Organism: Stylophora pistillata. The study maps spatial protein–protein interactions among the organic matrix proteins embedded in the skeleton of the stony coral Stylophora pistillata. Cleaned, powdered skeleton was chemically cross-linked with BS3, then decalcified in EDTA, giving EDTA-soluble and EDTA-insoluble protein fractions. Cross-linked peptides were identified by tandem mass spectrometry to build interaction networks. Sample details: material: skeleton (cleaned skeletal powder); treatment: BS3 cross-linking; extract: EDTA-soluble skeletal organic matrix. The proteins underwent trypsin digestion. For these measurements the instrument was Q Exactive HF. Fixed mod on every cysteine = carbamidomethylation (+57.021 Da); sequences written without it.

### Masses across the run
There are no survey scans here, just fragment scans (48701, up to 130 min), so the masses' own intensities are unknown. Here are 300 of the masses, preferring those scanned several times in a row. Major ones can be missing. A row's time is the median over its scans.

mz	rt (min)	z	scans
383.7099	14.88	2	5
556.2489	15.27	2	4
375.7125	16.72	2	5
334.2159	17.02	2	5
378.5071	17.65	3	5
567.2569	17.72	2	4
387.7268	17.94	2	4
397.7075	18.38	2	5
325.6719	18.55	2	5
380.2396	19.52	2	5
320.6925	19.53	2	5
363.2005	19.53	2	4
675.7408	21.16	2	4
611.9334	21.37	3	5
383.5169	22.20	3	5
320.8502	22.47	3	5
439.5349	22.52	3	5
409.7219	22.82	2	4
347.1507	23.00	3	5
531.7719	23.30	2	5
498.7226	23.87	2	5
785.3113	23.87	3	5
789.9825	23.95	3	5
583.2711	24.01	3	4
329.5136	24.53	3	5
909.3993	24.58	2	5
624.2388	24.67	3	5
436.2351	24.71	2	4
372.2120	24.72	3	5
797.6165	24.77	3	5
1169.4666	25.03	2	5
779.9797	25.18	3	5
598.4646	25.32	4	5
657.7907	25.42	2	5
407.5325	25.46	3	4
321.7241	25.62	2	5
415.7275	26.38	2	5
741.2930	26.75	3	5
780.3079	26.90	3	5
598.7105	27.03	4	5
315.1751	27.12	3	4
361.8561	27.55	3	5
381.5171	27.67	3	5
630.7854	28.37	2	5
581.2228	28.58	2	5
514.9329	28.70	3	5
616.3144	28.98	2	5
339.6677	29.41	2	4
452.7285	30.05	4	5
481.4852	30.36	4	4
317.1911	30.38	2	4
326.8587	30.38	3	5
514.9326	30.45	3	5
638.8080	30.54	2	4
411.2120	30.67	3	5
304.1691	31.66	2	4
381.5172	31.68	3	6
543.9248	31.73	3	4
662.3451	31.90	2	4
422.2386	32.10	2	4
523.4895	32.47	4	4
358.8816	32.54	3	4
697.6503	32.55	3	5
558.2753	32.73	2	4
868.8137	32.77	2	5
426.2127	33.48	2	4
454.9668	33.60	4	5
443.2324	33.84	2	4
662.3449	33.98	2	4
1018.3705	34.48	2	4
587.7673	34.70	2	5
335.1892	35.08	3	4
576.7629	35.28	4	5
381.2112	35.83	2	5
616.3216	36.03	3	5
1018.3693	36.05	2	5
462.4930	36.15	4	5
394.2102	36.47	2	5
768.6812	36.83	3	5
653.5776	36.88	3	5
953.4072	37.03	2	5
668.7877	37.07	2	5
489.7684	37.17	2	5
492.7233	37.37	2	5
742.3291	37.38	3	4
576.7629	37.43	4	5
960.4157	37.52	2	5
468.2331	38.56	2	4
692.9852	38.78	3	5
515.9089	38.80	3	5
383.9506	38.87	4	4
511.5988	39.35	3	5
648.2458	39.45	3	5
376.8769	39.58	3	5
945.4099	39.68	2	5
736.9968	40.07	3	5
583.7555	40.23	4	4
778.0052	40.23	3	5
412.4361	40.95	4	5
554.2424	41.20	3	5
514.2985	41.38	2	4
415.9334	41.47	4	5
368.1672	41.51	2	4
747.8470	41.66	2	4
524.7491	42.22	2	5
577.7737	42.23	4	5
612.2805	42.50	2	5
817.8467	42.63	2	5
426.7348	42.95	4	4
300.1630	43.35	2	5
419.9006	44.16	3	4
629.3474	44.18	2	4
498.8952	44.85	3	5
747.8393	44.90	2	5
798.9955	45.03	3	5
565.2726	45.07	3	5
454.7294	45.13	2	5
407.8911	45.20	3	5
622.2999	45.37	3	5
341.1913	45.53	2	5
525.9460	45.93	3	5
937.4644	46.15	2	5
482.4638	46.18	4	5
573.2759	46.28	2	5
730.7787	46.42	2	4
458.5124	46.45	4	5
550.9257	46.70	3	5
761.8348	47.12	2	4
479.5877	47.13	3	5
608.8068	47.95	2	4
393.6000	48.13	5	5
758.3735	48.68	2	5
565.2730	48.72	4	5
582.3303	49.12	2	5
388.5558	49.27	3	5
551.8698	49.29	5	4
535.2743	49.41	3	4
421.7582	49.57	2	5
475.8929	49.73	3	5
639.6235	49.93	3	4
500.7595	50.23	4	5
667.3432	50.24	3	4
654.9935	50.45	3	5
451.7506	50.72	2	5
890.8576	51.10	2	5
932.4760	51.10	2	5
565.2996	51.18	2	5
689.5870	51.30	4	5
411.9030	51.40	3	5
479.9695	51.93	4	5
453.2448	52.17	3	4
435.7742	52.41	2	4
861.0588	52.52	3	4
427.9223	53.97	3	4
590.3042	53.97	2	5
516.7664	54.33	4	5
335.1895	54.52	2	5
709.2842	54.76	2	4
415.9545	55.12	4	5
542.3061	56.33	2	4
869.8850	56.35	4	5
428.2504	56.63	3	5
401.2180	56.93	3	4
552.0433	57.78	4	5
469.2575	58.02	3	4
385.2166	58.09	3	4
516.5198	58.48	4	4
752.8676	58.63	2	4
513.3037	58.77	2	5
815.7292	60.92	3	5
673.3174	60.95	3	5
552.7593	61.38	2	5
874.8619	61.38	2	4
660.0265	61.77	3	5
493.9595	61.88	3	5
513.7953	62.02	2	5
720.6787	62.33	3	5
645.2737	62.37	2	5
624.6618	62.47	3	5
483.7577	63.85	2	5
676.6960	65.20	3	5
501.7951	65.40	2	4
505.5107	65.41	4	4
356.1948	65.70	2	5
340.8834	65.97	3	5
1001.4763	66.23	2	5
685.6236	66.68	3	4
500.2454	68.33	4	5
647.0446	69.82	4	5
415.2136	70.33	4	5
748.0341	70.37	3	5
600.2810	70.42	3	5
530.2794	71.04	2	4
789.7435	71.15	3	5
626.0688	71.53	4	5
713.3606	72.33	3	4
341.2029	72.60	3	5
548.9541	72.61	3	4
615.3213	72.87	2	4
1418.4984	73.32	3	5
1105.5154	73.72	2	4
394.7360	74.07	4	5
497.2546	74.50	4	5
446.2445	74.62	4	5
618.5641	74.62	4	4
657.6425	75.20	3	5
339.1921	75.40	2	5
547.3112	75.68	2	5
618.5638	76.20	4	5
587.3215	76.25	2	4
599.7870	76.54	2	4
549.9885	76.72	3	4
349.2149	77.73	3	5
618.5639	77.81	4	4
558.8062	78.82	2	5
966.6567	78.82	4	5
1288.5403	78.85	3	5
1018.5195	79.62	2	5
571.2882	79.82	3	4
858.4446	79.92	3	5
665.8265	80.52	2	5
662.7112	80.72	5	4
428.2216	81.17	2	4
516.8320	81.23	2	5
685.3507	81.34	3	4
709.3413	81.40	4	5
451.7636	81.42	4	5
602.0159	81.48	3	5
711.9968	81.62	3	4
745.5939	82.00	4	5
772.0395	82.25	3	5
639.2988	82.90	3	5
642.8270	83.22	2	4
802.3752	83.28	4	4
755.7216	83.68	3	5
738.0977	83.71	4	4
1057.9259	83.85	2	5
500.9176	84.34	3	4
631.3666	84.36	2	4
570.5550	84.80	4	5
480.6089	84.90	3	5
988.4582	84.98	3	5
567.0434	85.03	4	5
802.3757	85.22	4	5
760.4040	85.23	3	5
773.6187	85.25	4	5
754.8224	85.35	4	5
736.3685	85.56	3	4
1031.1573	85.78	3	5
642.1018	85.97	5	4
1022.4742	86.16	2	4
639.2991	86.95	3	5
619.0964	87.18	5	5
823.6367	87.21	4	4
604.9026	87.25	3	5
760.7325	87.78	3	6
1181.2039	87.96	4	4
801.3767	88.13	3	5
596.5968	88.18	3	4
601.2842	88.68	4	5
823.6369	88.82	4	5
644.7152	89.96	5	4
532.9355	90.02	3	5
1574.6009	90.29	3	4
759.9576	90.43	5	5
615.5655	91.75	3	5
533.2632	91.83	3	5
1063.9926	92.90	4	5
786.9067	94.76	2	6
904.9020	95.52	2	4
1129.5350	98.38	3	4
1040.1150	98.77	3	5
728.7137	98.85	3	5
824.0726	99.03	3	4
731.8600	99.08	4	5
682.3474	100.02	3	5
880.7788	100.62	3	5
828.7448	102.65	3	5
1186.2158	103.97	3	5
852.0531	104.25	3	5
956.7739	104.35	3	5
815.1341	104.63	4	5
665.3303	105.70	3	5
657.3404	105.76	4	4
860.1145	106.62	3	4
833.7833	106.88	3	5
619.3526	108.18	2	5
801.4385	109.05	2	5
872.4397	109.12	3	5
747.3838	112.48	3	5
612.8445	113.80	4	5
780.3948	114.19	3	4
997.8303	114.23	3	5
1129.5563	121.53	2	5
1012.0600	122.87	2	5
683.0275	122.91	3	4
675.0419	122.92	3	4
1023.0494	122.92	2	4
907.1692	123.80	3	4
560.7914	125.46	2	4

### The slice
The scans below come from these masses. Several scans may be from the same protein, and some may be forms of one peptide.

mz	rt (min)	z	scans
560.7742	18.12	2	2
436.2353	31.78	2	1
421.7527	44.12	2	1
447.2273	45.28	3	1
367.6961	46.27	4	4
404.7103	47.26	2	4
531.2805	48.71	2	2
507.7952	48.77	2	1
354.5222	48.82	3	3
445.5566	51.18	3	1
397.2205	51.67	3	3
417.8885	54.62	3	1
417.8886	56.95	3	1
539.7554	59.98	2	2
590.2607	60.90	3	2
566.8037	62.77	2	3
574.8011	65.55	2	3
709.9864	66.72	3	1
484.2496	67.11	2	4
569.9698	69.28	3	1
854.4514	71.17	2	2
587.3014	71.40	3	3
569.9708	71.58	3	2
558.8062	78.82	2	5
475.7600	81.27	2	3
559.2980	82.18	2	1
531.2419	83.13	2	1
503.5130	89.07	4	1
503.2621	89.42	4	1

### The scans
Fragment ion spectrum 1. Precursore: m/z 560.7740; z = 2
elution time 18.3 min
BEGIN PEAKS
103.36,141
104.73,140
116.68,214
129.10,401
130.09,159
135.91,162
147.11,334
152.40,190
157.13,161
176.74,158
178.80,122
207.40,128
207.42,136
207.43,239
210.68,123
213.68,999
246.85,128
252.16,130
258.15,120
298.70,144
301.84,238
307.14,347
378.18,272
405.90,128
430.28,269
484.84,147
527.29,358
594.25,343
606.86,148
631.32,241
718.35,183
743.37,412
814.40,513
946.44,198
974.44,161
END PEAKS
Top hit: ALARN(deam)SEACK
Certainty: 75%
Protein: Contactin-associated protein-like 2 (Cntnap2, A0A2B4SVV2), if the peptide is right
Fragment annotation:
814.40  b_8
743.37  b_7
129.10  y_1-18
527.29  b_5
307.14  y_2
594.25  y_5
147.11  y_1
378.18  y_3
946.44  a_9
974.44  b_9
157.13  a_2
130.09  y_1-17

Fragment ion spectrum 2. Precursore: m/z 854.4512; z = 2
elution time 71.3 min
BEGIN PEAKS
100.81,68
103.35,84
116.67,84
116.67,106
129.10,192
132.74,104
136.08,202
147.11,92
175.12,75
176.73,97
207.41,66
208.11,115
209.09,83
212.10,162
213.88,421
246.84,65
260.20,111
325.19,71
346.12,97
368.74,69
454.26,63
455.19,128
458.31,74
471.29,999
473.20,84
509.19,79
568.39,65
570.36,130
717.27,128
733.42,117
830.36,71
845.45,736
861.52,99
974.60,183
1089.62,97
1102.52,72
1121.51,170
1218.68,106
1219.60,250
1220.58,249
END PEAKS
Top hit: QPYTEDIKYVPNLK
Certainty: 99%
Protein: Contactin-associated protein-like 2 (Cntnap2, A0A2B4SVV2)
Fragment annotation:
471.29  y_4
845.45  prec-18^2
1219.60  b_10-18
1220.58  b_10-17
136.08  Y immonium
129.10  y_1-18
974.60  y_8
1121.51  b_9-17
212.10  int(PN)
570.36  y_5
717.27  b_6-17
733.42  y_6
208.11  b_2-18
260.20  y_2
1218.68  y_10
861.52  y_7
1089.62  y_9
346.12  int(TED)
147.11  y_1
473.20  b_4-17
209.09  b_2-17
509.19  int(YTED)
325.19  int(PNL)
830.36  b_7-17
454.26  y_4-17

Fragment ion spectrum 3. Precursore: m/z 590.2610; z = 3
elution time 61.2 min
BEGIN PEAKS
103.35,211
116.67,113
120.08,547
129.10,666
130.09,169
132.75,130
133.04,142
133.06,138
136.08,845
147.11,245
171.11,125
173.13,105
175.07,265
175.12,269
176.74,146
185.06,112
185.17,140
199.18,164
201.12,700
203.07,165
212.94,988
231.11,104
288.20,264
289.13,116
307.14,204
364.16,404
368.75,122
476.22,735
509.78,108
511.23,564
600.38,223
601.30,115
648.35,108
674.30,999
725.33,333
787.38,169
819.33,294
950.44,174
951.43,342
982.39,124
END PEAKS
Top hit: N(deam)SEACKQYIYFGCK
Certainty: 95%
Protein: Contactin-associated protein-like 2 (Cntnap2, A0A2B4SVV2)
Fragment annotation:
674.30  y_5
136.08  Y immonium
129.10  y_1-18
511.23  y_4
120.08  F immonium
364.16  y_3
819.33  b_7
175.07  a_2
147.11  y_1
307.14  y_2
950.44  y_7
787.38  y_6
130.09  y_1-17
203.07  b_2
133.04  C(cam) immonium
982.39  b_8
289.13  y_2-18
185.06  b_2-18

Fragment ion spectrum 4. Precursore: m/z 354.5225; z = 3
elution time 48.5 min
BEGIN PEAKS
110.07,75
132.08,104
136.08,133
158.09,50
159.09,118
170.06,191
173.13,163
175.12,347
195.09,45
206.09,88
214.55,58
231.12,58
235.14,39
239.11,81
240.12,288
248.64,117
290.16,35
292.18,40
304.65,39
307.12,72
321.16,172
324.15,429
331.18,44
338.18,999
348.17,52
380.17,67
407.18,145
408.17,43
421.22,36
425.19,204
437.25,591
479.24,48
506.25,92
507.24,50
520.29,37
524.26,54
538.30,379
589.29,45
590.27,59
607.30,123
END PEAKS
Top hit: WHTVTVYR
Certainty: 99%
Protein: Contactin-associated protein-like 2 (Cntnap2, A0A2B4SVV2)
Fragment annotation:
338.18  y_2
437.25  y_3
324.15  b_2
538.30  y_4
175.12  y_1
425.19  b_3
321.16  y_2-17
407.18  b_3-18
136.08  Y immonium
607.30  b_5-18
159.09  W immonium
506.25  b_4-18
239.11  int(HT)
110.07  H immonium
524.26  b_4
158.09  y_1-17
520.29  y_4-18

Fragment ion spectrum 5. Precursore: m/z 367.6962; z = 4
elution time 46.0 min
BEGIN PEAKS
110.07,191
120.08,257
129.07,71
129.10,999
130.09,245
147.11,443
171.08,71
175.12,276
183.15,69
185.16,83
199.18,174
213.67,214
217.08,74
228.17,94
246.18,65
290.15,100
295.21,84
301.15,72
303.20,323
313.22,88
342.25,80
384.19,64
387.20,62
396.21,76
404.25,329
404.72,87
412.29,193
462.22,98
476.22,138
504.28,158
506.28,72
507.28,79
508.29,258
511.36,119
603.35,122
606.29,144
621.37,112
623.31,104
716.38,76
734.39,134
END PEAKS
Top hit: KGDTGFKGCLTGVK
Certainty: 99%
Protein: Contactin-associated protein-like 2 (Cntnap2, A0A2B4SVV2)
Fragment annotation:
129.10  y_1-18
147.11  y_1
404.25  y_4
303.20  y_3
120.08  F immonium
130.09  y_1-17
606.29  b_6
476.22  b_9^2
734.39  b_7
228.17  y_2-18
396.21  b_8^2
716.38  b_7-18
301.15  b_3
246.18  y_2
384.19  b_4-18
387.20  b_8-18^2

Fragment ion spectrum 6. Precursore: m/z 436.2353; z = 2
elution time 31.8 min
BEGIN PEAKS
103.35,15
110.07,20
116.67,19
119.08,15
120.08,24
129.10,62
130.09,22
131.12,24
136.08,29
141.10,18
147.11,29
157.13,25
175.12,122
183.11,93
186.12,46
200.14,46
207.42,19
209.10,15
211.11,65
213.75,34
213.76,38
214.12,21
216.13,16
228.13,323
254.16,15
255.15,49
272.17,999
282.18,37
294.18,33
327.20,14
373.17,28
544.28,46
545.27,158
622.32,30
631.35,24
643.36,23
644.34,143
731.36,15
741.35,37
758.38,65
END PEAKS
Top hit: LNVGTN(deam)PR
Certainty: 99%
Protein: Contactin-associated protein-like 2 (Cntnap2, A0A2B4SVV2)
Fragment annotation:
272.17  y_2
228.13  b_2
545.27  y_5
644.34  y_6
175.12  y_1
758.38  y_7
211.11  b_2-17
255.15  y_2-17
186.12  int(NV-28)
200.14  a_2
741.35  y_7-17
373.17  int(VGTN(deam))
214.12  int(NV)
254.16  y_2-18
327.20  b_3

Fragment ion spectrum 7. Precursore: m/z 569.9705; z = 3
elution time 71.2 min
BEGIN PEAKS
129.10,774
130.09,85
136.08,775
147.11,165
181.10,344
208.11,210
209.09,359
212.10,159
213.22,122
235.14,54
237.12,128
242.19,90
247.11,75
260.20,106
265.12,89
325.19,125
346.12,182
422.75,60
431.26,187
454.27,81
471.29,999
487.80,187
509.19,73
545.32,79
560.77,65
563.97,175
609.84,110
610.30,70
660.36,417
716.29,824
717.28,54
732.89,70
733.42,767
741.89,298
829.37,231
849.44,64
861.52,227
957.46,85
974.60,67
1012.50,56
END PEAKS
The same neutral mass as scan 2, in a different charge state and at about the same time. Recurring here: scan 2's y_1, y_2, y_4, y_6, y_7 and y_8.
Top hit: QPYTEDIKYVPNLK
Certainty: 99%
Protein: Contactin-associated protein-like 2 (Cntnap2, A0A2B4SVV2)
Fragment annotation:
471.29  y_4
716.29  b_6-18
136.08  Y immonium
129.10  y_1-18
733.42  y_6
660.36  y_11^2
209.09  b_2-17
741.89  y_12^2
829.37  b_7-18
861.52  y_7
208.11  b_2-18
431.26  y_7^2
487.80  y_8^2
346.12  int(TED)
563.97  prec-18^3
147.11  y_1
212.10  int(PN)
237.12  int(YT-28)
325.19  int(PNL)
609.84  y_10^2
260.20  y_2
242.19  y_2-18
265.12  int(YT)
130.09  y_1-17
957.46  b_8-18
454.27  y_4-17
545.32  y_9^2
247.11  int(YT-18)
509.19  int(YTED)
732.89  y_12-18^2
610.30  b_10-18^2
974.60  y_8
560.77  b_9-18^2
422.75  y_7-17^2

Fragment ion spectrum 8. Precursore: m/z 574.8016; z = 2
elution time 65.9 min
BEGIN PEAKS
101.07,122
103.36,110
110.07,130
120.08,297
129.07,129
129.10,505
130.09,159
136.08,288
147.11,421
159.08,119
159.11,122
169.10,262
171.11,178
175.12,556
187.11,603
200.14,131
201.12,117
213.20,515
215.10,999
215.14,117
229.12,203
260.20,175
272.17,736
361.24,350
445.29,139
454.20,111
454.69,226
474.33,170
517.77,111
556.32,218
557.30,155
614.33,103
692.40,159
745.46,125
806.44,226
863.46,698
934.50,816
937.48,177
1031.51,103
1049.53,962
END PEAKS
Top hit: VDAGNW(diox)ITIK
Certainty: 90%
Protein: Contactin-associated protein-like 2 (Cntnap2, A0A2B4SVV2)
Fragment annotation:
215.10  b_2
1049.53  y_9
934.50  y_8
863.46  y_7
187.11  a_2
129.10  y_1-18
147.11  y_1
361.24  y_3
806.44  y_6
260.20  y_2
474.33  y_4
692.40  y_5
130.09  y_1-17
129.07  int(AG)
101.07  int(AG-28)
215.14  int(IT)
1031.51  y_9-18

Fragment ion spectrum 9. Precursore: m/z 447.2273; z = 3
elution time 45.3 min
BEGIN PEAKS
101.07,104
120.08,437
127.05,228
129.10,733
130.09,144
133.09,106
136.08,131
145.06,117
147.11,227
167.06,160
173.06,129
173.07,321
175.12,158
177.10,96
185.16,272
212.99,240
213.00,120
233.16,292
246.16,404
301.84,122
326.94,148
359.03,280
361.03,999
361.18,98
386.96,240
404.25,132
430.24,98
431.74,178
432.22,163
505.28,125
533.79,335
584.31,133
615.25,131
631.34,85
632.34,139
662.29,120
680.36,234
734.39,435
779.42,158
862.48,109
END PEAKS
Relative to scan 5, the neutral mass is about 128.10 Da lighter. The peaks in common include that scan's y_1 and y_4. Shifted by that mass: scan 5's b_3 to 173.06 (b_2 here).
Top hit: GDTGFKGCLTGVK
Certainty: 99%
Protein: Contactin-associated protein-like 2 (Cntnap2, A0A2B4SVV2)
Fragment annotation:
129.10  y_1-18
120.08  F immonium
734.39  y_7
533.79  y_10^2
147.11  y_1
431.74  y_8^2
130.09  y_1-17
584.31  y_11^2
404.25  y_4
173.06  b_2
505.28  y_9^2
145.06  a_2
862.48  y_8

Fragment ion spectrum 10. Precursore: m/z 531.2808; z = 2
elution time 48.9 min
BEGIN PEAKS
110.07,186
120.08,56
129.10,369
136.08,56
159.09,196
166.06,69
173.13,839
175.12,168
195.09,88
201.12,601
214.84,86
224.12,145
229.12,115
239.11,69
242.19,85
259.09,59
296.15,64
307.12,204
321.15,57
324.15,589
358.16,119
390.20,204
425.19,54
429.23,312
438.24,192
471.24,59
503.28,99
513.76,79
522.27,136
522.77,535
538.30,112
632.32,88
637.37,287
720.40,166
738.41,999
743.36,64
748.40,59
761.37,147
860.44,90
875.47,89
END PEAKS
Same neutral mass as scan 4, at another charge and at about the same time. Shared peaks include that scan's b_2, b_3, y_1 and y_4.
Top hit: WHTVTVYR
Certainty: 98%
Protein: Contactin-associated protein-like 2 (Cntnap2, A0A2B4SVV2)
Fragment annotation:
738.41  y_6
173.13  int(TV-28)
201.12  int(TV)
324.15  b_2
522.77  prec-17^2
429.23  y_7-18^2
637.37  y_5
159.09  W immonium
438.24  y_7^2
110.07  H immonium
175.12  y_1
720.40  y_6-18
522.27  prec-18^2
538.30  y_4
875.47  y_7
239.11  int(HT)
296.15  a_2
321.15  y_2-17
136.08  Y immonium
425.19  b_3

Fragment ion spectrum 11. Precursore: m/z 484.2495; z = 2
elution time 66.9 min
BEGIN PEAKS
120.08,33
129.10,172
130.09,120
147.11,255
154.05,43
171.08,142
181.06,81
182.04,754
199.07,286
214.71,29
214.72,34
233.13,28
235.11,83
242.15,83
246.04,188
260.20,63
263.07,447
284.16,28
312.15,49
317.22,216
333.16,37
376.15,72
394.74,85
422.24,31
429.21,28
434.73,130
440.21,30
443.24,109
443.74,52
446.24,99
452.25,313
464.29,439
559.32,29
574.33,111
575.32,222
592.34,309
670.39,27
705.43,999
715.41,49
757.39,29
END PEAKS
Top hit: N(deam)M(ox)LQFGLK
Certainty: 99%
Protein: Contactin-associated protein-like 2 (Cntnap2, A0A2B4SVV2)
Fragment annotation:
705.43  y_6
263.07  b_2
464.29  y_4
452.25  prec-64^2
592.34  y_5
199.07  b_2-64
147.11  y_1
575.32  y_5-17
317.22  y_3
246.04  b_2-17
129.10  y_1-18
130.09  y_1-17
446.24  int(LQFG)
242.15  int(LQ)
376.15  b_3
260.20  y_2
312.15  b_3-64
333.16  int(QFG)
120.08  F immonium
440.21  b_4-64
757.39  b_7-64

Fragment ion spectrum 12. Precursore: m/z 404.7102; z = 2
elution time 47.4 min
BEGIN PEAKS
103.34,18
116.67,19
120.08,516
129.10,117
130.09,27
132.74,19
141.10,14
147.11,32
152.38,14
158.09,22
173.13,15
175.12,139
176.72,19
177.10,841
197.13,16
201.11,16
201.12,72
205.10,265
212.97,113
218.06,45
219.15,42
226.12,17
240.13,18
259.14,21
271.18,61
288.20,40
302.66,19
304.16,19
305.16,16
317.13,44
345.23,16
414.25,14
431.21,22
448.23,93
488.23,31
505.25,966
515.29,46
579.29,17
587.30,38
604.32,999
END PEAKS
Top hit: GFVGCIR
Certainty: 98%
Protein: Contactin-associated protein-like 2 (Cntnap2, A0A2B4SVV2)
Fragment annotation:
604.32  y_5
505.25  y_4
177.10  a_2
120.08  F immonium
205.10  b_2
175.12  y_1
448.23  y_3
271.18  y_2-17
218.06  int(GC)
317.13  int(VGC)
288.20  y_2
587.30  y_5-17
488.23  y_4-17
431.21  y_3-17
158.09  y_1-17
302.66  y_5^2
304.16  b_3

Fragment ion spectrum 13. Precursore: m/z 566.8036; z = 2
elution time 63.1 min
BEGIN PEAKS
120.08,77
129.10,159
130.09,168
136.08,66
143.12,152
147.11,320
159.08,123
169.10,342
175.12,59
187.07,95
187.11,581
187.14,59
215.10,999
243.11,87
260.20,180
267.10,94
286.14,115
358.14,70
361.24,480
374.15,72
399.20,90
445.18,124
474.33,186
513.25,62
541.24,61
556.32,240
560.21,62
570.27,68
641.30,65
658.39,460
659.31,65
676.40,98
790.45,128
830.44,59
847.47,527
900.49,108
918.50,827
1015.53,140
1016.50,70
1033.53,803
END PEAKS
Against scan 8, the neutral mass is about 16.00 Da lighter. Recurring here: scan 8's b_2, y_1, y_2, y_3 and y_4. Moved by the same mass: that scan's y_5 to 676.40, y_6 to 790.45, y_7 to 847.47, y_8 to 918.50, y_9 to 1033.53.
Top hit: VDAGNW(ox)ITIK
Certainty: 90%
Protein: Contactin-associated protein-like 2 (Cntnap2, A0A2B4SVV2)
Fragment annotation:
215.10  b_2
918.50  y_8
1033.53  y_9
187.11  a_2
847.47  y_7
361.24  y_3
658.39  y_5-18
147.11  y_1
474.33  y_4
260.20  y_2
130.09  y_1-17
129.10  y_1-18
1015.53  y_9-18
790.45  y_6
445.18  int(AGNW(ox))
159.08  int(DA-28)
286.14  b_3
900.49  y_8-18
676.40  y_5
187.07  int(DA)
243.11  int(AGN)
374.15  int(GNW(ox))
1016.50  y_9-17
358.14  int(DAGN)
830.44  y_7-17

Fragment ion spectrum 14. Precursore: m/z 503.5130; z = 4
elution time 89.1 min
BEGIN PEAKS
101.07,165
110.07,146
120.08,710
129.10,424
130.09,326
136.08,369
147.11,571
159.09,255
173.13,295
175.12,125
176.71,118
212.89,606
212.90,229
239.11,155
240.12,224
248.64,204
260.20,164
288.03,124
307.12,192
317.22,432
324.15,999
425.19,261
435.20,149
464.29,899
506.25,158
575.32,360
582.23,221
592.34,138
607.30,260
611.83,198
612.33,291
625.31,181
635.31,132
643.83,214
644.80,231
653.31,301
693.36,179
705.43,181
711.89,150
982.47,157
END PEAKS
Top hit: WHTVTVYRN(deam)M(ox)LQFGLK via the M+1 peak
Certainty: 90%
Protein: Contactin-associated protein-like 2 (Cntnap2, A0A2B4SVV2)
Fragment annotation:
324.15  b_2
464.29  y_4
120.08  F immonium
147.11  y_1
317.22  y_3
129.10  y_1-18
136.08  Y immonium
575.32  y_5-17
130.09  y_1-17
653.31  b_10^2
612.33  y_10-64^2+i
425.19  b_3
607.30  b_5-18
159.09  W immonium
644.80  b_10-17^2
582.23  int(YRN(deam)M(ox))
643.83  y_10^2
611.83  y_10-64^2
705.43  y_6
625.31  b_5
693.36  y_11^2
101.07  Q immonium
260.20  y_2
506.25  b_4-18
239.11  int(HT)
435.20  int(YRN(deam))
110.07  H immonium
592.34  y_5
635.31  y_10-17^2

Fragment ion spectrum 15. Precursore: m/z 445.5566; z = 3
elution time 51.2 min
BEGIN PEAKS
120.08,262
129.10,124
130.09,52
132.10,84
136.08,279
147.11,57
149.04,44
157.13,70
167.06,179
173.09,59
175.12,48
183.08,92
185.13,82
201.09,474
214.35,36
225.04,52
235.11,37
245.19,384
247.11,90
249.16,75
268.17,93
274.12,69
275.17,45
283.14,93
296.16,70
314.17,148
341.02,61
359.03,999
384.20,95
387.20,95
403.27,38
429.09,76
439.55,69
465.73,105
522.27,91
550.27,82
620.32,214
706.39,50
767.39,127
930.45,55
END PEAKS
Top hit: QYIYFGCKGAK
Certainty: 99%
Protein: Contactin-associated protein-like 2 (Cntnap2, A0A2B4SVV2)
Fragment annotation:
136.08  Y immonium
120.08  F immonium
620.32  y_6
767.39  y_7
129.10  y_1-18
465.73  y_8^2
387.20  b_3-18
384.20  y_7^2
522.27  y_9^2
550.27  b_4-18
274.12  b_2-18
439.55  prec-18^3
147.11  y_1
930.45  y_8
130.09  y_1-17
275.17  y_3
403.27  y_4

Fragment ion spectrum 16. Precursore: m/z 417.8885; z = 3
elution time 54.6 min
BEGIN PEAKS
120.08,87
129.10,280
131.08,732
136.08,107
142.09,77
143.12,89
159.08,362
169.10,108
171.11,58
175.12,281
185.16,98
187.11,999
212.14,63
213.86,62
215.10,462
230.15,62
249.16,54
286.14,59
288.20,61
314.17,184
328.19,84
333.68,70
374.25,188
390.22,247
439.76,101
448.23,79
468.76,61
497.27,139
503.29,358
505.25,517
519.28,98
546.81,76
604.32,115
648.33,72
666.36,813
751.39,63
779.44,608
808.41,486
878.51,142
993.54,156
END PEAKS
Relative to scan 12, the neutral mass is about 443.24 Da heavier. Shared peaks include that scan's y_1, y_2, y_3, y_4 and y_5. Shifted by that mass: scan 12's b_2 to 648.33 (b_6 here).
Top hit: DVTKGFVGCIR
Certainty: 99%
Protein: Contactin-associated protein-like 2 (Cntnap2, A0A2B4SVV2)
Fragment annotation:
187.11  a_2
505.25  y_4
808.41  y_7
215.10  b_2
175.12  y_1
604.32  y_5
519.28  y_9^2
120.08  F immonium
448.23  y_3
648.33  b_6
751.39  y_6
468.76  y_8^2
288.20  y_2

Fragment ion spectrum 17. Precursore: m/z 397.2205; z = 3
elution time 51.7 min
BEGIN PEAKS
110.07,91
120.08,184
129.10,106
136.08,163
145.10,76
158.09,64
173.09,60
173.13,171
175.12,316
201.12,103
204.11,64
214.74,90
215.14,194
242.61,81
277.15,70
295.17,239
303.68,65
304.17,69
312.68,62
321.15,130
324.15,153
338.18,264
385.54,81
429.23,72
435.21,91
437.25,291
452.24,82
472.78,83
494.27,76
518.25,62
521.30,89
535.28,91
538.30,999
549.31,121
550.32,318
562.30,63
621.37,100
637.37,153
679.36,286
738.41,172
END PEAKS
Against scan 10, the neutral mass is about 128.09 Da heavier. The peaks in common include scan 10's y_1, y_4, y_5 and y_6. Moved by the same mass: that scan's b_2 to 452.24 (b_3 here).
Top hit: KWHTVTVYR
Certainty: 99%
Protein: Contactin-associated protein-like 2 (Cntnap2, A0A2B4SVV2)
Fragment annotation:
538.30  y_4
175.12  y_1
437.25  y_3
338.18  y_2
738.41  y_6
173.13  int(TV-28)
136.08  Y immonium
324.15  int(WH)
637.37  y_5
321.15  y_2-17
201.12  int(TV)
110.07  H immonium
535.28  b_4-18
435.21  b_3-17
452.24  b_3
429.23  y_7-18^2
277.15  b_4^2
158.09  b_2^2

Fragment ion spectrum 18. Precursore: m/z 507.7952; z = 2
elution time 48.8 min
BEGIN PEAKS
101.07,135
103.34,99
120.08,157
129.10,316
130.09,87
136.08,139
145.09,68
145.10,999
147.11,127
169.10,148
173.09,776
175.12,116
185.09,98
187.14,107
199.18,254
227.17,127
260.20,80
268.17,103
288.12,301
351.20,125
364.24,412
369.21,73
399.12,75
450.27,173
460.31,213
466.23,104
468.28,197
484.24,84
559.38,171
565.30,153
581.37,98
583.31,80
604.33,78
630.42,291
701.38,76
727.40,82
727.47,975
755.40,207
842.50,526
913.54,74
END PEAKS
Top hit: TADPAVTVIK
Certainty: 99%
Protein: Contactin-associated protein-like 2 (Cntnap2, A0A2B4SVV2)
Fragment annotation:
145.10  a_2
727.47  y_7
173.09  b_2
842.50  y_8
364.24  y_7^2
129.10  y_1-18
288.12  b_3
630.42  y_6
460.31  y_4
468.28  int(PAVTV)
559.38  y_5
169.10  int(PA)
147.11  y_1
268.17  int(PAV)
581.37  int(PAVTVI)
130.09  y_1-17
260.20  y_2
913.54  y_9
369.21  int(PAVT)

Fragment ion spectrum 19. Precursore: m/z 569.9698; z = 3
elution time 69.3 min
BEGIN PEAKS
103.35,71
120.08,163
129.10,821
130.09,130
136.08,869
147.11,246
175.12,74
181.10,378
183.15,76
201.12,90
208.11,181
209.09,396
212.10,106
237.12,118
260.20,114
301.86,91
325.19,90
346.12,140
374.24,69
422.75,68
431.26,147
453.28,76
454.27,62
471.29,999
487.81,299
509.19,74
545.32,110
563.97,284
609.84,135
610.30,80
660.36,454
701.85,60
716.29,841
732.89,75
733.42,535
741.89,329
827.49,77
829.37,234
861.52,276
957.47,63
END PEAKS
Same neutral mass as scan 2, at another charge, but 2 min earlier. Recurring here: that scan's y_1, y_2, y_4, y_6 and y_7.
Top hit: QPYTEDIKYVPNLK
Certainty: 99%
Protein: Contactin-associated protein-like 2 (Cntnap2, A0A2B4SVV2)
Fragment annotation:
471.29  y_4
136.08  Y immonium
716.29  b_6-18
129.10  y_1-18
733.42  y_6
660.36  y_11^2
209.09  b_2-17
741.89  y_12^2
487.81  y_8^2
563.97  prec-18^3
861.52  y_7
147.11  y_1
829.37  b_7-18
208.11  b_2-18
431.26  y_7^2
346.12  int(TED)
609.84  y_10^2
130.09  y_1-17
260.20  y_2
545.32  y_9^2
212.10  int(PN)
325.19  int(PNL)
610.30  b_10-18^2
453.28  y_4-18
732.89  y_12-18^2
509.19  int(YTED)
374.24  y_3
422.75  y_7-17^2
957.47  b_8-18
454.27  y_4-17

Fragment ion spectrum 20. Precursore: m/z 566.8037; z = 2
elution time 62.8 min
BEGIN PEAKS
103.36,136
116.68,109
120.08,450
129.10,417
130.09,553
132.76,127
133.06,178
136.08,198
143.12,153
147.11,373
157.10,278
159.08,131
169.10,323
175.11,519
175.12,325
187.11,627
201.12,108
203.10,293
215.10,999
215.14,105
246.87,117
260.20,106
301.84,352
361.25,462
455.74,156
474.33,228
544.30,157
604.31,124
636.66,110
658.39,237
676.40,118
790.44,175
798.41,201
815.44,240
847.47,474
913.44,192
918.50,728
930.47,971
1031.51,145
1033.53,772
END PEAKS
Same precursor as scan 13 and at about the same time. The peaks in common include that scan's y_2, y_3, y_4, y_5, y_6, y_7, y_8 and y_9.
Top hit: VDAGNW(ox)ITIK
Certainty: 90%
Protein: Contactin-associated protein-like 2 (Cntnap2, A0A2B4SVV2)
Fragment annotation:
215.10  b_2
1033.53  y_9
918.50  y_8
187.11  a_2
130.09  y_1-17
847.47  y_7
361.25  y_3
129.10  y_1-18
147.11  y_1
658.39  y_5-18
474.33  y_4
790.44  y_6
676.40  y_5
260.20  y_2
215.14  int(IT)

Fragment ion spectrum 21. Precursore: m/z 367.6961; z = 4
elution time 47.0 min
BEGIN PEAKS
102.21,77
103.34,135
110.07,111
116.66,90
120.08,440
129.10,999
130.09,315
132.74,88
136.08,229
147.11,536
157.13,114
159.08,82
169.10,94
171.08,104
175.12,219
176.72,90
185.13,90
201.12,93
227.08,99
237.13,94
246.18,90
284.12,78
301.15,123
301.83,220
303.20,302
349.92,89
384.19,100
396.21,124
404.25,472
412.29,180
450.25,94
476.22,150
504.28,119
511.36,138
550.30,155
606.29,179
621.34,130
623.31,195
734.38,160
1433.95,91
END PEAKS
Same precursor as scan 5. Recurring here: scan 5's b_6, b_7, b_8^2, b_9^2, y_1, y_2, y_3 and y_4.
Top hit: KGDTGFKGCLTGVK
Certainty: 99%
Protein: Contactin-associated protein-like 2 (Cntnap2, A0A2B4SVV2)
Fragment annotation:
129.10  y_1-18
147.11  y_1
404.25  y_4
120.08  F immonium
130.09  y_1-17
303.20  y_3
606.29  b_6
734.38  b_7
476.22  b_9^2
396.21  b_8^2
301.15  b_3
384.19  b_4-18
169.10  b_2-17
246.18  y_2
159.08  int(TG)
284.12  b_3-17

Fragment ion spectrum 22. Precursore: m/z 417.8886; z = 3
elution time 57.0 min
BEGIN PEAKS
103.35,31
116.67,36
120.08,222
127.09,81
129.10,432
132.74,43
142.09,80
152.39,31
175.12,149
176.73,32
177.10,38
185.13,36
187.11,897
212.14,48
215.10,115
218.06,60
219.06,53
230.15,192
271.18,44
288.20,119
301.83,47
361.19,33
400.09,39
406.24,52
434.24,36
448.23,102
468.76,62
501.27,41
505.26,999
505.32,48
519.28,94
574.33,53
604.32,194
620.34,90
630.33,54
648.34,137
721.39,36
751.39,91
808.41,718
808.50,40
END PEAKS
The same precursor as scan 16, but 2 min later. The peaks in common include that scan's y_2, y_3, y_4, y_5, y_6, y_7, y_8^2 and y_9^2.
Top hit: DVTKGFVGCIR
Certainty: 99%
Protein: Contactin-associated protein-like 2 (Cntnap2, A0A2B4SVV2)
Fragment annotation:
505.26  y_4
187.11  a_2
808.41  y_7
120.08  F immonium
604.32  y_5
230.15  int(TK)
175.12  y_1
648.34  b_6
288.20  y_2
215.10  b_2
448.23  y_3
519.28  y_9^2
751.39  y_6
620.34  a_6
468.76  y_8^2
218.06  int(GC)
630.33  b_6-18
212.14  int(TK-18)
271.18  y_2-17
501.27  b_5
434.24  int(TKGF)
361.19  int(GFVG)

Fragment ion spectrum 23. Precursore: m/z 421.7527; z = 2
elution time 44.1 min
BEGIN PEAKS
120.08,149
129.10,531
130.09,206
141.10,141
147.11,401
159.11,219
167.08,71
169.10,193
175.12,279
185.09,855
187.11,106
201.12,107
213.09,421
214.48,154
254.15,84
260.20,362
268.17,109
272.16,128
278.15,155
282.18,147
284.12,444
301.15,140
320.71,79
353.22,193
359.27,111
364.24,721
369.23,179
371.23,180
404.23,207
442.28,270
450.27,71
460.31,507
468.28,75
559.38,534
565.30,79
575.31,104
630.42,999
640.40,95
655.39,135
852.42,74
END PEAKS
Relative to scan 18, this peptide measures about 172.09 Da lighter. Recurring here: that scan's y_1, y_2, y_4, y_5, y_6 and y_7^2.
Top hit: DPAVTVIK
Certainty: 99%
Protein: Contactin-associated protein-like 2 (Cntnap2, A0A2B4SVV2)
Fragment annotation:
630.42  y_6
185.09  a_2
364.24  y_7^2
559.38  y_5
129.10  y_1-18
460.31  y_4
284.12  b_3
213.09  b_2
147.11  y_1
260.20  y_2
130.09  y_1-17
169.10  int(PA)
371.23  int(AVTV)
141.10  int(PA-28)
272.16  int(AVT)
359.27  y_3
268.17  int(PAV)
201.12  int(VT)
254.15  int(AVT-18)
565.30  b_6-18
468.28  int(PAVTV)

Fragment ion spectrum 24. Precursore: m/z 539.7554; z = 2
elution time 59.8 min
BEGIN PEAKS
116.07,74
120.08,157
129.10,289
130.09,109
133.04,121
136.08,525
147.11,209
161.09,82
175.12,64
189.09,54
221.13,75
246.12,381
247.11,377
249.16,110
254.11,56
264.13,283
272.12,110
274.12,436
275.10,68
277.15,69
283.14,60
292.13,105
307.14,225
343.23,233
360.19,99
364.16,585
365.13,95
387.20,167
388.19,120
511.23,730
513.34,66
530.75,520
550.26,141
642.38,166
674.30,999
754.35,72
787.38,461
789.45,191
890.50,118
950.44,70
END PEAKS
Against scan 15, this peptide measures about 256.15 Da lighter. Recurring here: scan 15's y_1. Shifted by that mass: scan 15's y_6 to 364.16 (y_3 here), y_7 to 511.23 (y_4 here), y_8 to 674.30 (y_5 here).
Top hit: QYIYFGCK
Certainty: 99%
Protein: Contactin-associated protein-like 2 (Cntnap2, A0A2B4SVV2)
Fragment annotation:
674.30  y_5
511.23  y_4
364.16  y_3
136.08  Y immonium
530.75  prec-18^2
787.38  y_6
274.12  b_2-18
129.10  y_1-18
264.13  a_2
307.14  y_2
147.11  y_1
387.20  b_3-18
120.08  F immonium
550.26  b_4-18
133.04  C(cam) immonium
388.19  b_3-17
249.16  int(YI-28)
130.09  y_1-17
292.13  b_2
365.13  int(FGC)
754.35  b_6-18
950.44  y_7
277.15  int(YI)
275.10  b_2-17

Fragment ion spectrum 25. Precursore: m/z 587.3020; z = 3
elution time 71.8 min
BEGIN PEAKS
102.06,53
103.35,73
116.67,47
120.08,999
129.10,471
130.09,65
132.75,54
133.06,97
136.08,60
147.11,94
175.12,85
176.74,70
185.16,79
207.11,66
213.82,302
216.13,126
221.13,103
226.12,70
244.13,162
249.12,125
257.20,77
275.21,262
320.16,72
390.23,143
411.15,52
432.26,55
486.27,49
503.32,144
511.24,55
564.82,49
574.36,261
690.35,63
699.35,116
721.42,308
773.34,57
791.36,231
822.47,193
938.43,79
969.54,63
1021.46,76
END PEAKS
Top hit: FSKPDSEFTFAIDKK
Certainty: 99%
Protein: Contactin-associated protein-like 2 (Cntnap2, A0A2B4SVV2)
Fragment annotation:
120.08  F immonium
129.10  y_1-18
721.42  y_6
275.21  y_2
574.36  y_5
791.36  b_7
822.47  y_7
244.13  int(DK)
503.32  y_4
390.23  y_3
216.13  int(SK)
249.12  int(FT)
699.35  y_12^2
221.13  int(FT-28)
147.11  y_1
938.43  b_8
257.20  y_2-18
1021.46  b_9-18
320.16  int(TFA)
207.11  a_2
130.09  y_1-17
690.35  y_12-18^2
969.54  y_8
773.34  b_7-18
511.24  b_9-18^2
102.06  E immonium

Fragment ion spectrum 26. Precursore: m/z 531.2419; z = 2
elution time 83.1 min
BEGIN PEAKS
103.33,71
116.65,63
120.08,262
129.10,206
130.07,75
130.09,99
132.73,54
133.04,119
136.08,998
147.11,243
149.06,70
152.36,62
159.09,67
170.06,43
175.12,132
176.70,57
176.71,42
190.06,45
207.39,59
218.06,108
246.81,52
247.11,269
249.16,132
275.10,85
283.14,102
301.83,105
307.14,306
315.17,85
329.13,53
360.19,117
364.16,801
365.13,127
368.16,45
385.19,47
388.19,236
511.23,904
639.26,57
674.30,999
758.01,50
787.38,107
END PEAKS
Against scan 24, the neutral mass is about 17.03 Da lighter. The peaks in common include that scan's y_1, y_2, y_3, y_4, y_5 and y_6. Shifted by that mass: scan 24's b_2 to 275.10.
Top hit: (pyro)-QYIYFGCK
Certainty: 99%
Protein: Contactin-associated protein-like 2 (Cntnap2, A0A2B4SVV2)
Fragment annotation:
674.30  y_5
136.08  Y immonium
511.23  y_4
364.16  y_3
307.14  y_2
247.11  a_2
120.08  F immonium
147.11  y_1
388.19  b_3
129.10  y_1-18
365.13  int(FGC)
133.04  C(cam) immonium
360.19  a_3
218.06  int(GC)
787.38  y_6
130.09  y_1-17
275.10  b_2
368.16  int(YFG)
190.06  int(GC-28)

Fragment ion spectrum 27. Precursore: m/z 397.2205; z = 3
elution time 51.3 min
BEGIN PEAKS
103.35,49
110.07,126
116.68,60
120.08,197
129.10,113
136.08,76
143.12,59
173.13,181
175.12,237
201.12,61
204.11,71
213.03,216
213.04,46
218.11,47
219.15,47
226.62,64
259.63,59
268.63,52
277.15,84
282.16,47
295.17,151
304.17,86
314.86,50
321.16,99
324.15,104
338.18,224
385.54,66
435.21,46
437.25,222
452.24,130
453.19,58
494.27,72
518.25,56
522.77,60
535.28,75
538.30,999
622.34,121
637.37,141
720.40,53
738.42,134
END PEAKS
The same precursor as scan 17 and at about the same time. Shared peaks include that scan's b_3, b_4^2, y_1, y_2, y_3, y_4, y_5 and y_6.
Top hit: KWHTVTVYR
Certainty: 99%
Protein: Contactin-associated protein-like 2 (Cntnap2, A0A2B4SVV2)
Fragment annotation:
538.30  y_4
175.12  y_1
338.18  y_2
437.25  y_3
173.13  int(TV-28)
637.37  y_5
738.42  y_6
452.24  b_3
110.07  H immonium
324.15  int(WH)
321.16  y_2-17
277.15  b_4^2
136.08  Y immonium
535.28  b_4-18
226.62  b_3^2
201.12  int(TV)
522.77  y_8-17^2
720.40  y_6-18
268.63  b_4-17^2
218.11  b_3-17^2
435.21  b_3-17

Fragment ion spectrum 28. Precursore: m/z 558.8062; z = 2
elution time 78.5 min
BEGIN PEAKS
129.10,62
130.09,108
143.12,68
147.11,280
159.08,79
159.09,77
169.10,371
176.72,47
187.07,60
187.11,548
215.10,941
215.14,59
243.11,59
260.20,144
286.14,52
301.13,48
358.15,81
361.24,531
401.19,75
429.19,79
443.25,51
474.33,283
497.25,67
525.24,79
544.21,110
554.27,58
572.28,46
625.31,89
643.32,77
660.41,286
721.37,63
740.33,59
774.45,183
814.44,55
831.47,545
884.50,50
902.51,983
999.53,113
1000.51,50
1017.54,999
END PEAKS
Compared with scan 13, this peptide measures about 15.99 Da lighter. Shared peaks include scan 13's b_2, b_3, y_1, y_2, y_3 and y_4. Shifted by that mass: scan 13's y_5 to 660.41, y_6 to 774.45, y_7 to 831.47, y_8 to 902.51, y_9 to 1017.54.
Top hit: VDAGNWITIK
Certainty: 99%
Protein: Contactin-associated protein-like 2 (Cntnap2, A0A2B4SVV2)
Fragment annotation:
1017.54  y_9
902.51  y_8
215.10  b_2
187.11  a_2
831.47  y_7
361.24  y_3
660.41  y_5
474.33  y_4
147.11  y_1
774.45  y_6
260.20  y_2
999.53  y_9-18
130.09  y_1-17
358.15  int(GNW)
159.08  int(DA-28)
429.19  int(AGNW)
159.09  W immonium
129.10  y_1-18
187.07  int(DA)
215.14  int(IT)
243.11  int(AGN)
814.44  y_7-17
286.14  b_3
443.25  y_8-17^2
884.50  y_8-18
1000.51  y_9-17
301.13  int(NW)

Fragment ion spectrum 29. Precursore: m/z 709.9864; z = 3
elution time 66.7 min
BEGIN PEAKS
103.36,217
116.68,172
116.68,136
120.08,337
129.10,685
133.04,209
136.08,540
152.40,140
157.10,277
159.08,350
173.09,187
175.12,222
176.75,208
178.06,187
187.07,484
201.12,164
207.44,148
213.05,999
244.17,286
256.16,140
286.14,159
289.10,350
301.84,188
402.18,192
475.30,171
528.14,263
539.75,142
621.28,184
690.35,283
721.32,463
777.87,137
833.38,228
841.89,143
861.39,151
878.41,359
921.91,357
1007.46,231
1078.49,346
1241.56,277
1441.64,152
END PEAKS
Top hit: GEVCQLAEYGE(me)NCEATKR
Certainty: 70%
Protein: Contactin-associated protein-like 2 (Cntnap2, A0A2B4SVV2), if the peptide is right
Fragment annotation:
136.08  Y immonium
187.07  b_2
721.32  y_12^2
878.41  y_7
921.91  y_15^2
289.10  int(CQ)
159.08  a_2
1078.49  y_9
1241.56  y_10
833.38  y_14-17^2
175.12  y_1
133.04  C(cam) immonium
402.18  int(CQL)
173.09  int(AT)
621.28  y_10^2
475.30  y_4
286.14  b_3
1441.64  y_12
861.39  y_7-17
841.89  y_14^2
539.75  y_9^2
777.87  y_13^2

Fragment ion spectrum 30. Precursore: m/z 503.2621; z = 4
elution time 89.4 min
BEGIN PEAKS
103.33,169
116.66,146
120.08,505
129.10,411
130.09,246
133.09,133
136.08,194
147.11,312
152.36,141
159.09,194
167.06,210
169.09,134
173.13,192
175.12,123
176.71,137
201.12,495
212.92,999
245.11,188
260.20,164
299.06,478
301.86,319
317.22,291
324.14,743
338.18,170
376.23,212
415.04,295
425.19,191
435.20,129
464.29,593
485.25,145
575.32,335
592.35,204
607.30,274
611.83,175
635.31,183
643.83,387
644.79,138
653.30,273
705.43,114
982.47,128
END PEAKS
Compared with scan 11, this peptide measures about 1042.53 Da heavier. Shared peaks include that scan's y_1, y_2, y_3, y_4, y_5 and y_6.
Top hit: WHTVTVYRN(deam)M(ox)LQFGLK
Certainty: 90%
Protein: Contactin-associated protein-like 2 (Cntnap2, A0A2B4SVV2)
Fragment annotation:
324.14  b_2
464.29  y_4
120.08  F immonium
201.12  int(TV)
129.10  y_1-18
643.83  y_10^2
575.32  y_5-17
147.11  y_1
317.22  y_3
607.30  b_5-18
653.30  b_10^2
130.09  y_1-17
592.35  y_5
159.09  W immonium
136.08  Y immonium
173.13  int(TV-28)
425.19  b_3
635.31  y_10-17^2
611.83  y_10-64^2
338.18  int(HTV)
260.20  y_2
644.79  b_10-17^2
435.20  int(YRN(deam))
705.43  y_6

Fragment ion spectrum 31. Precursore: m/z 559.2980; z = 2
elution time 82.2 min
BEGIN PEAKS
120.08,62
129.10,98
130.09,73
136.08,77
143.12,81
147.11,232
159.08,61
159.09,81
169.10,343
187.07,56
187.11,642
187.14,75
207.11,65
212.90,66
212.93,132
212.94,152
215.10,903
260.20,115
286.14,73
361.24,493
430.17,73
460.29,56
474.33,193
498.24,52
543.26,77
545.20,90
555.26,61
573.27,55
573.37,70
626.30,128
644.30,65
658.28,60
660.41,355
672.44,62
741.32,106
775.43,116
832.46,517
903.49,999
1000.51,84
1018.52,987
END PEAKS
Relative to scan 28, the neutral mass is about 0.98 Da heavier. Recurring here: scan 28's b_2, b_3, y_1, y_2, y_3, y_4 and y_5. Moved by the same mass: scan 28's y_6 to 775.43, y_7 to 832.46, y_8 to 903.49, y_9 to 1018.52.
Top hit: VDAGN(deam)WITIK
Certainty: 99%
Protein: Contactin-associated protein-like 2 (Cntnap2, A0A2B4SVV2)
Fragment annotation:
903.49  y_8
1018.52  y_9
215.10  b_2
187.11  a_2
832.46  y_7
361.24  y_3
660.41  y_5
147.11  y_1
474.33  y_4
775.43  y_6
260.20  y_2
129.10  y_1-18
1000.51  y_9-18
159.09  W immonium
430.17  int(AGN(deam)W)
286.14  b_3
130.09  y_1-17
159.08  int(DA-28)
187.07  int(DA)

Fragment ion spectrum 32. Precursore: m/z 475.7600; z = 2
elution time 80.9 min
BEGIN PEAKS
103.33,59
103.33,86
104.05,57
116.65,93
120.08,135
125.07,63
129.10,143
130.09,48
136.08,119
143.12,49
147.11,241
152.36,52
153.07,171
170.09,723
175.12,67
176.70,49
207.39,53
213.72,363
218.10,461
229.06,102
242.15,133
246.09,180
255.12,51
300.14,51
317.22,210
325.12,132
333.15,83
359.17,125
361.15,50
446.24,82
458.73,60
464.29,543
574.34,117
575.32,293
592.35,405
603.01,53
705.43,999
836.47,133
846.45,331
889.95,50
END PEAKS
Against scan 11, the neutral mass is about 16.98 Da lighter. Shared peaks include that scan's y_1, y_3, y_4, y_5 and y_6. Shifted by that mass: scan 11's b_2 to 246.09, b_3 to 359.17.
Top hit: NMLQFGLK
Certainty: 99%
Protein: Contactin-associated protein-like 2 (Cntnap2, A0A2B4SVV2)
Fragment annotation:
705.43  y_6
464.29  y_4
218.10  a_2
592.35  y_5
575.32  y_5-17
147.11  y_1
317.22  y_3
246.09  b_2
129.10  y_1-18
120.08  F immonium
836.47  y_7
242.15  int(LQ)
359.17  b_3
229.06  b_2-17
333.15  int(QFG)
446.24  int(LQFG)
104.05  M immonium
130.09  y_1-17

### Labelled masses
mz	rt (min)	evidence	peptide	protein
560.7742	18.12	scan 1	ALARN(deam)SEACK (uncertain)	Cntnap2, if the peptide is right
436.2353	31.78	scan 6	LNVGTN(deam)PR	Cntnap2
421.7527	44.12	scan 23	DPAVTVIK	Cntnap2
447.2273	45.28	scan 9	GDTGFKGCLTGVK	Cntnap2
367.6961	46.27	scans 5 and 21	KGDTGFKGCLTGVK	Cntnap2
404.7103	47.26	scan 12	GFVGCIR	Cntnap2
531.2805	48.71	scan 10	WHTVTVYR	Cntnap2
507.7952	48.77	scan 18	TADPAVTVIK	Cntnap2
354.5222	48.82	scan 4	WHTVTVYR	Cntnap2
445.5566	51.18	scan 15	QYIYFGCKGAK	Cntnap2
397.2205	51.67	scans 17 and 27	KWHTVTVYR	Cntnap2
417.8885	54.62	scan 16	DVTKGFVGCIR	Cntnap2
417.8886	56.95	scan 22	DVTKGFVGCIR	Cntnap2
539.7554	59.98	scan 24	QYIYFGCK	Cntnap2
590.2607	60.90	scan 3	N(deam)SEACKQYIYFGCK	Cntnap2
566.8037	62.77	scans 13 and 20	VDAGNW(ox)ITIK	Cntnap2
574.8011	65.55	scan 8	VDAGNW(diox)ITIK	Cntnap2
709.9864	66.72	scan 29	GEVCQLAEYGE(me)NCEATKR (uncertain)	Cntnap2, if the peptide is right
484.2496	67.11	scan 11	N(deam)M(ox)LQFGLK	Cntnap2
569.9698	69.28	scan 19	QPYTEDIKYVPNLK	Cntnap2
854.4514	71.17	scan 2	QPYTEDIKYVPNLK	Cntnap2
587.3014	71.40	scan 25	FSKPDSEFTFAIDKK	Cntnap2
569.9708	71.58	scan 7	QPYTEDIKYVPNLK	Cntnap2
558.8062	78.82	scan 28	VDAGNWITIK	Cntnap2
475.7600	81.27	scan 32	NMLQFGLK	Cntnap2
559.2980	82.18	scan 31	VDAGN(deam)WITIK	Cntnap2
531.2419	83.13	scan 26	(pyro)-QYIYFGCK	Cntnap2
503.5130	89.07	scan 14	WHTVTVYRN(deam)M(ox)LQFGLK via the M+1 peak	Cntnap2
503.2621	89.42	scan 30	WHTVTVYRN(deam)M(ox)LQFGLK	Cntnap2

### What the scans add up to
- Scans 2, 3, 4, 5, 6, 7, 8, 9, 10, 11, 12, 13, 14, 15, 16, 17, 18, 19, 20, 21, 22, 23, 24, 25, 26, 27, 28, 30, 31 and 32: 17 peptides of Contactin-associated protein-like 2 (Cntnap2, A0A2B4SVV2). These scans cover residues 224-238, 299-308, 466-475, 494-507, 515-531, 718-734, 758-776 and 979-992 of its 1145 residues. Scans 1 and 29 may belong here too.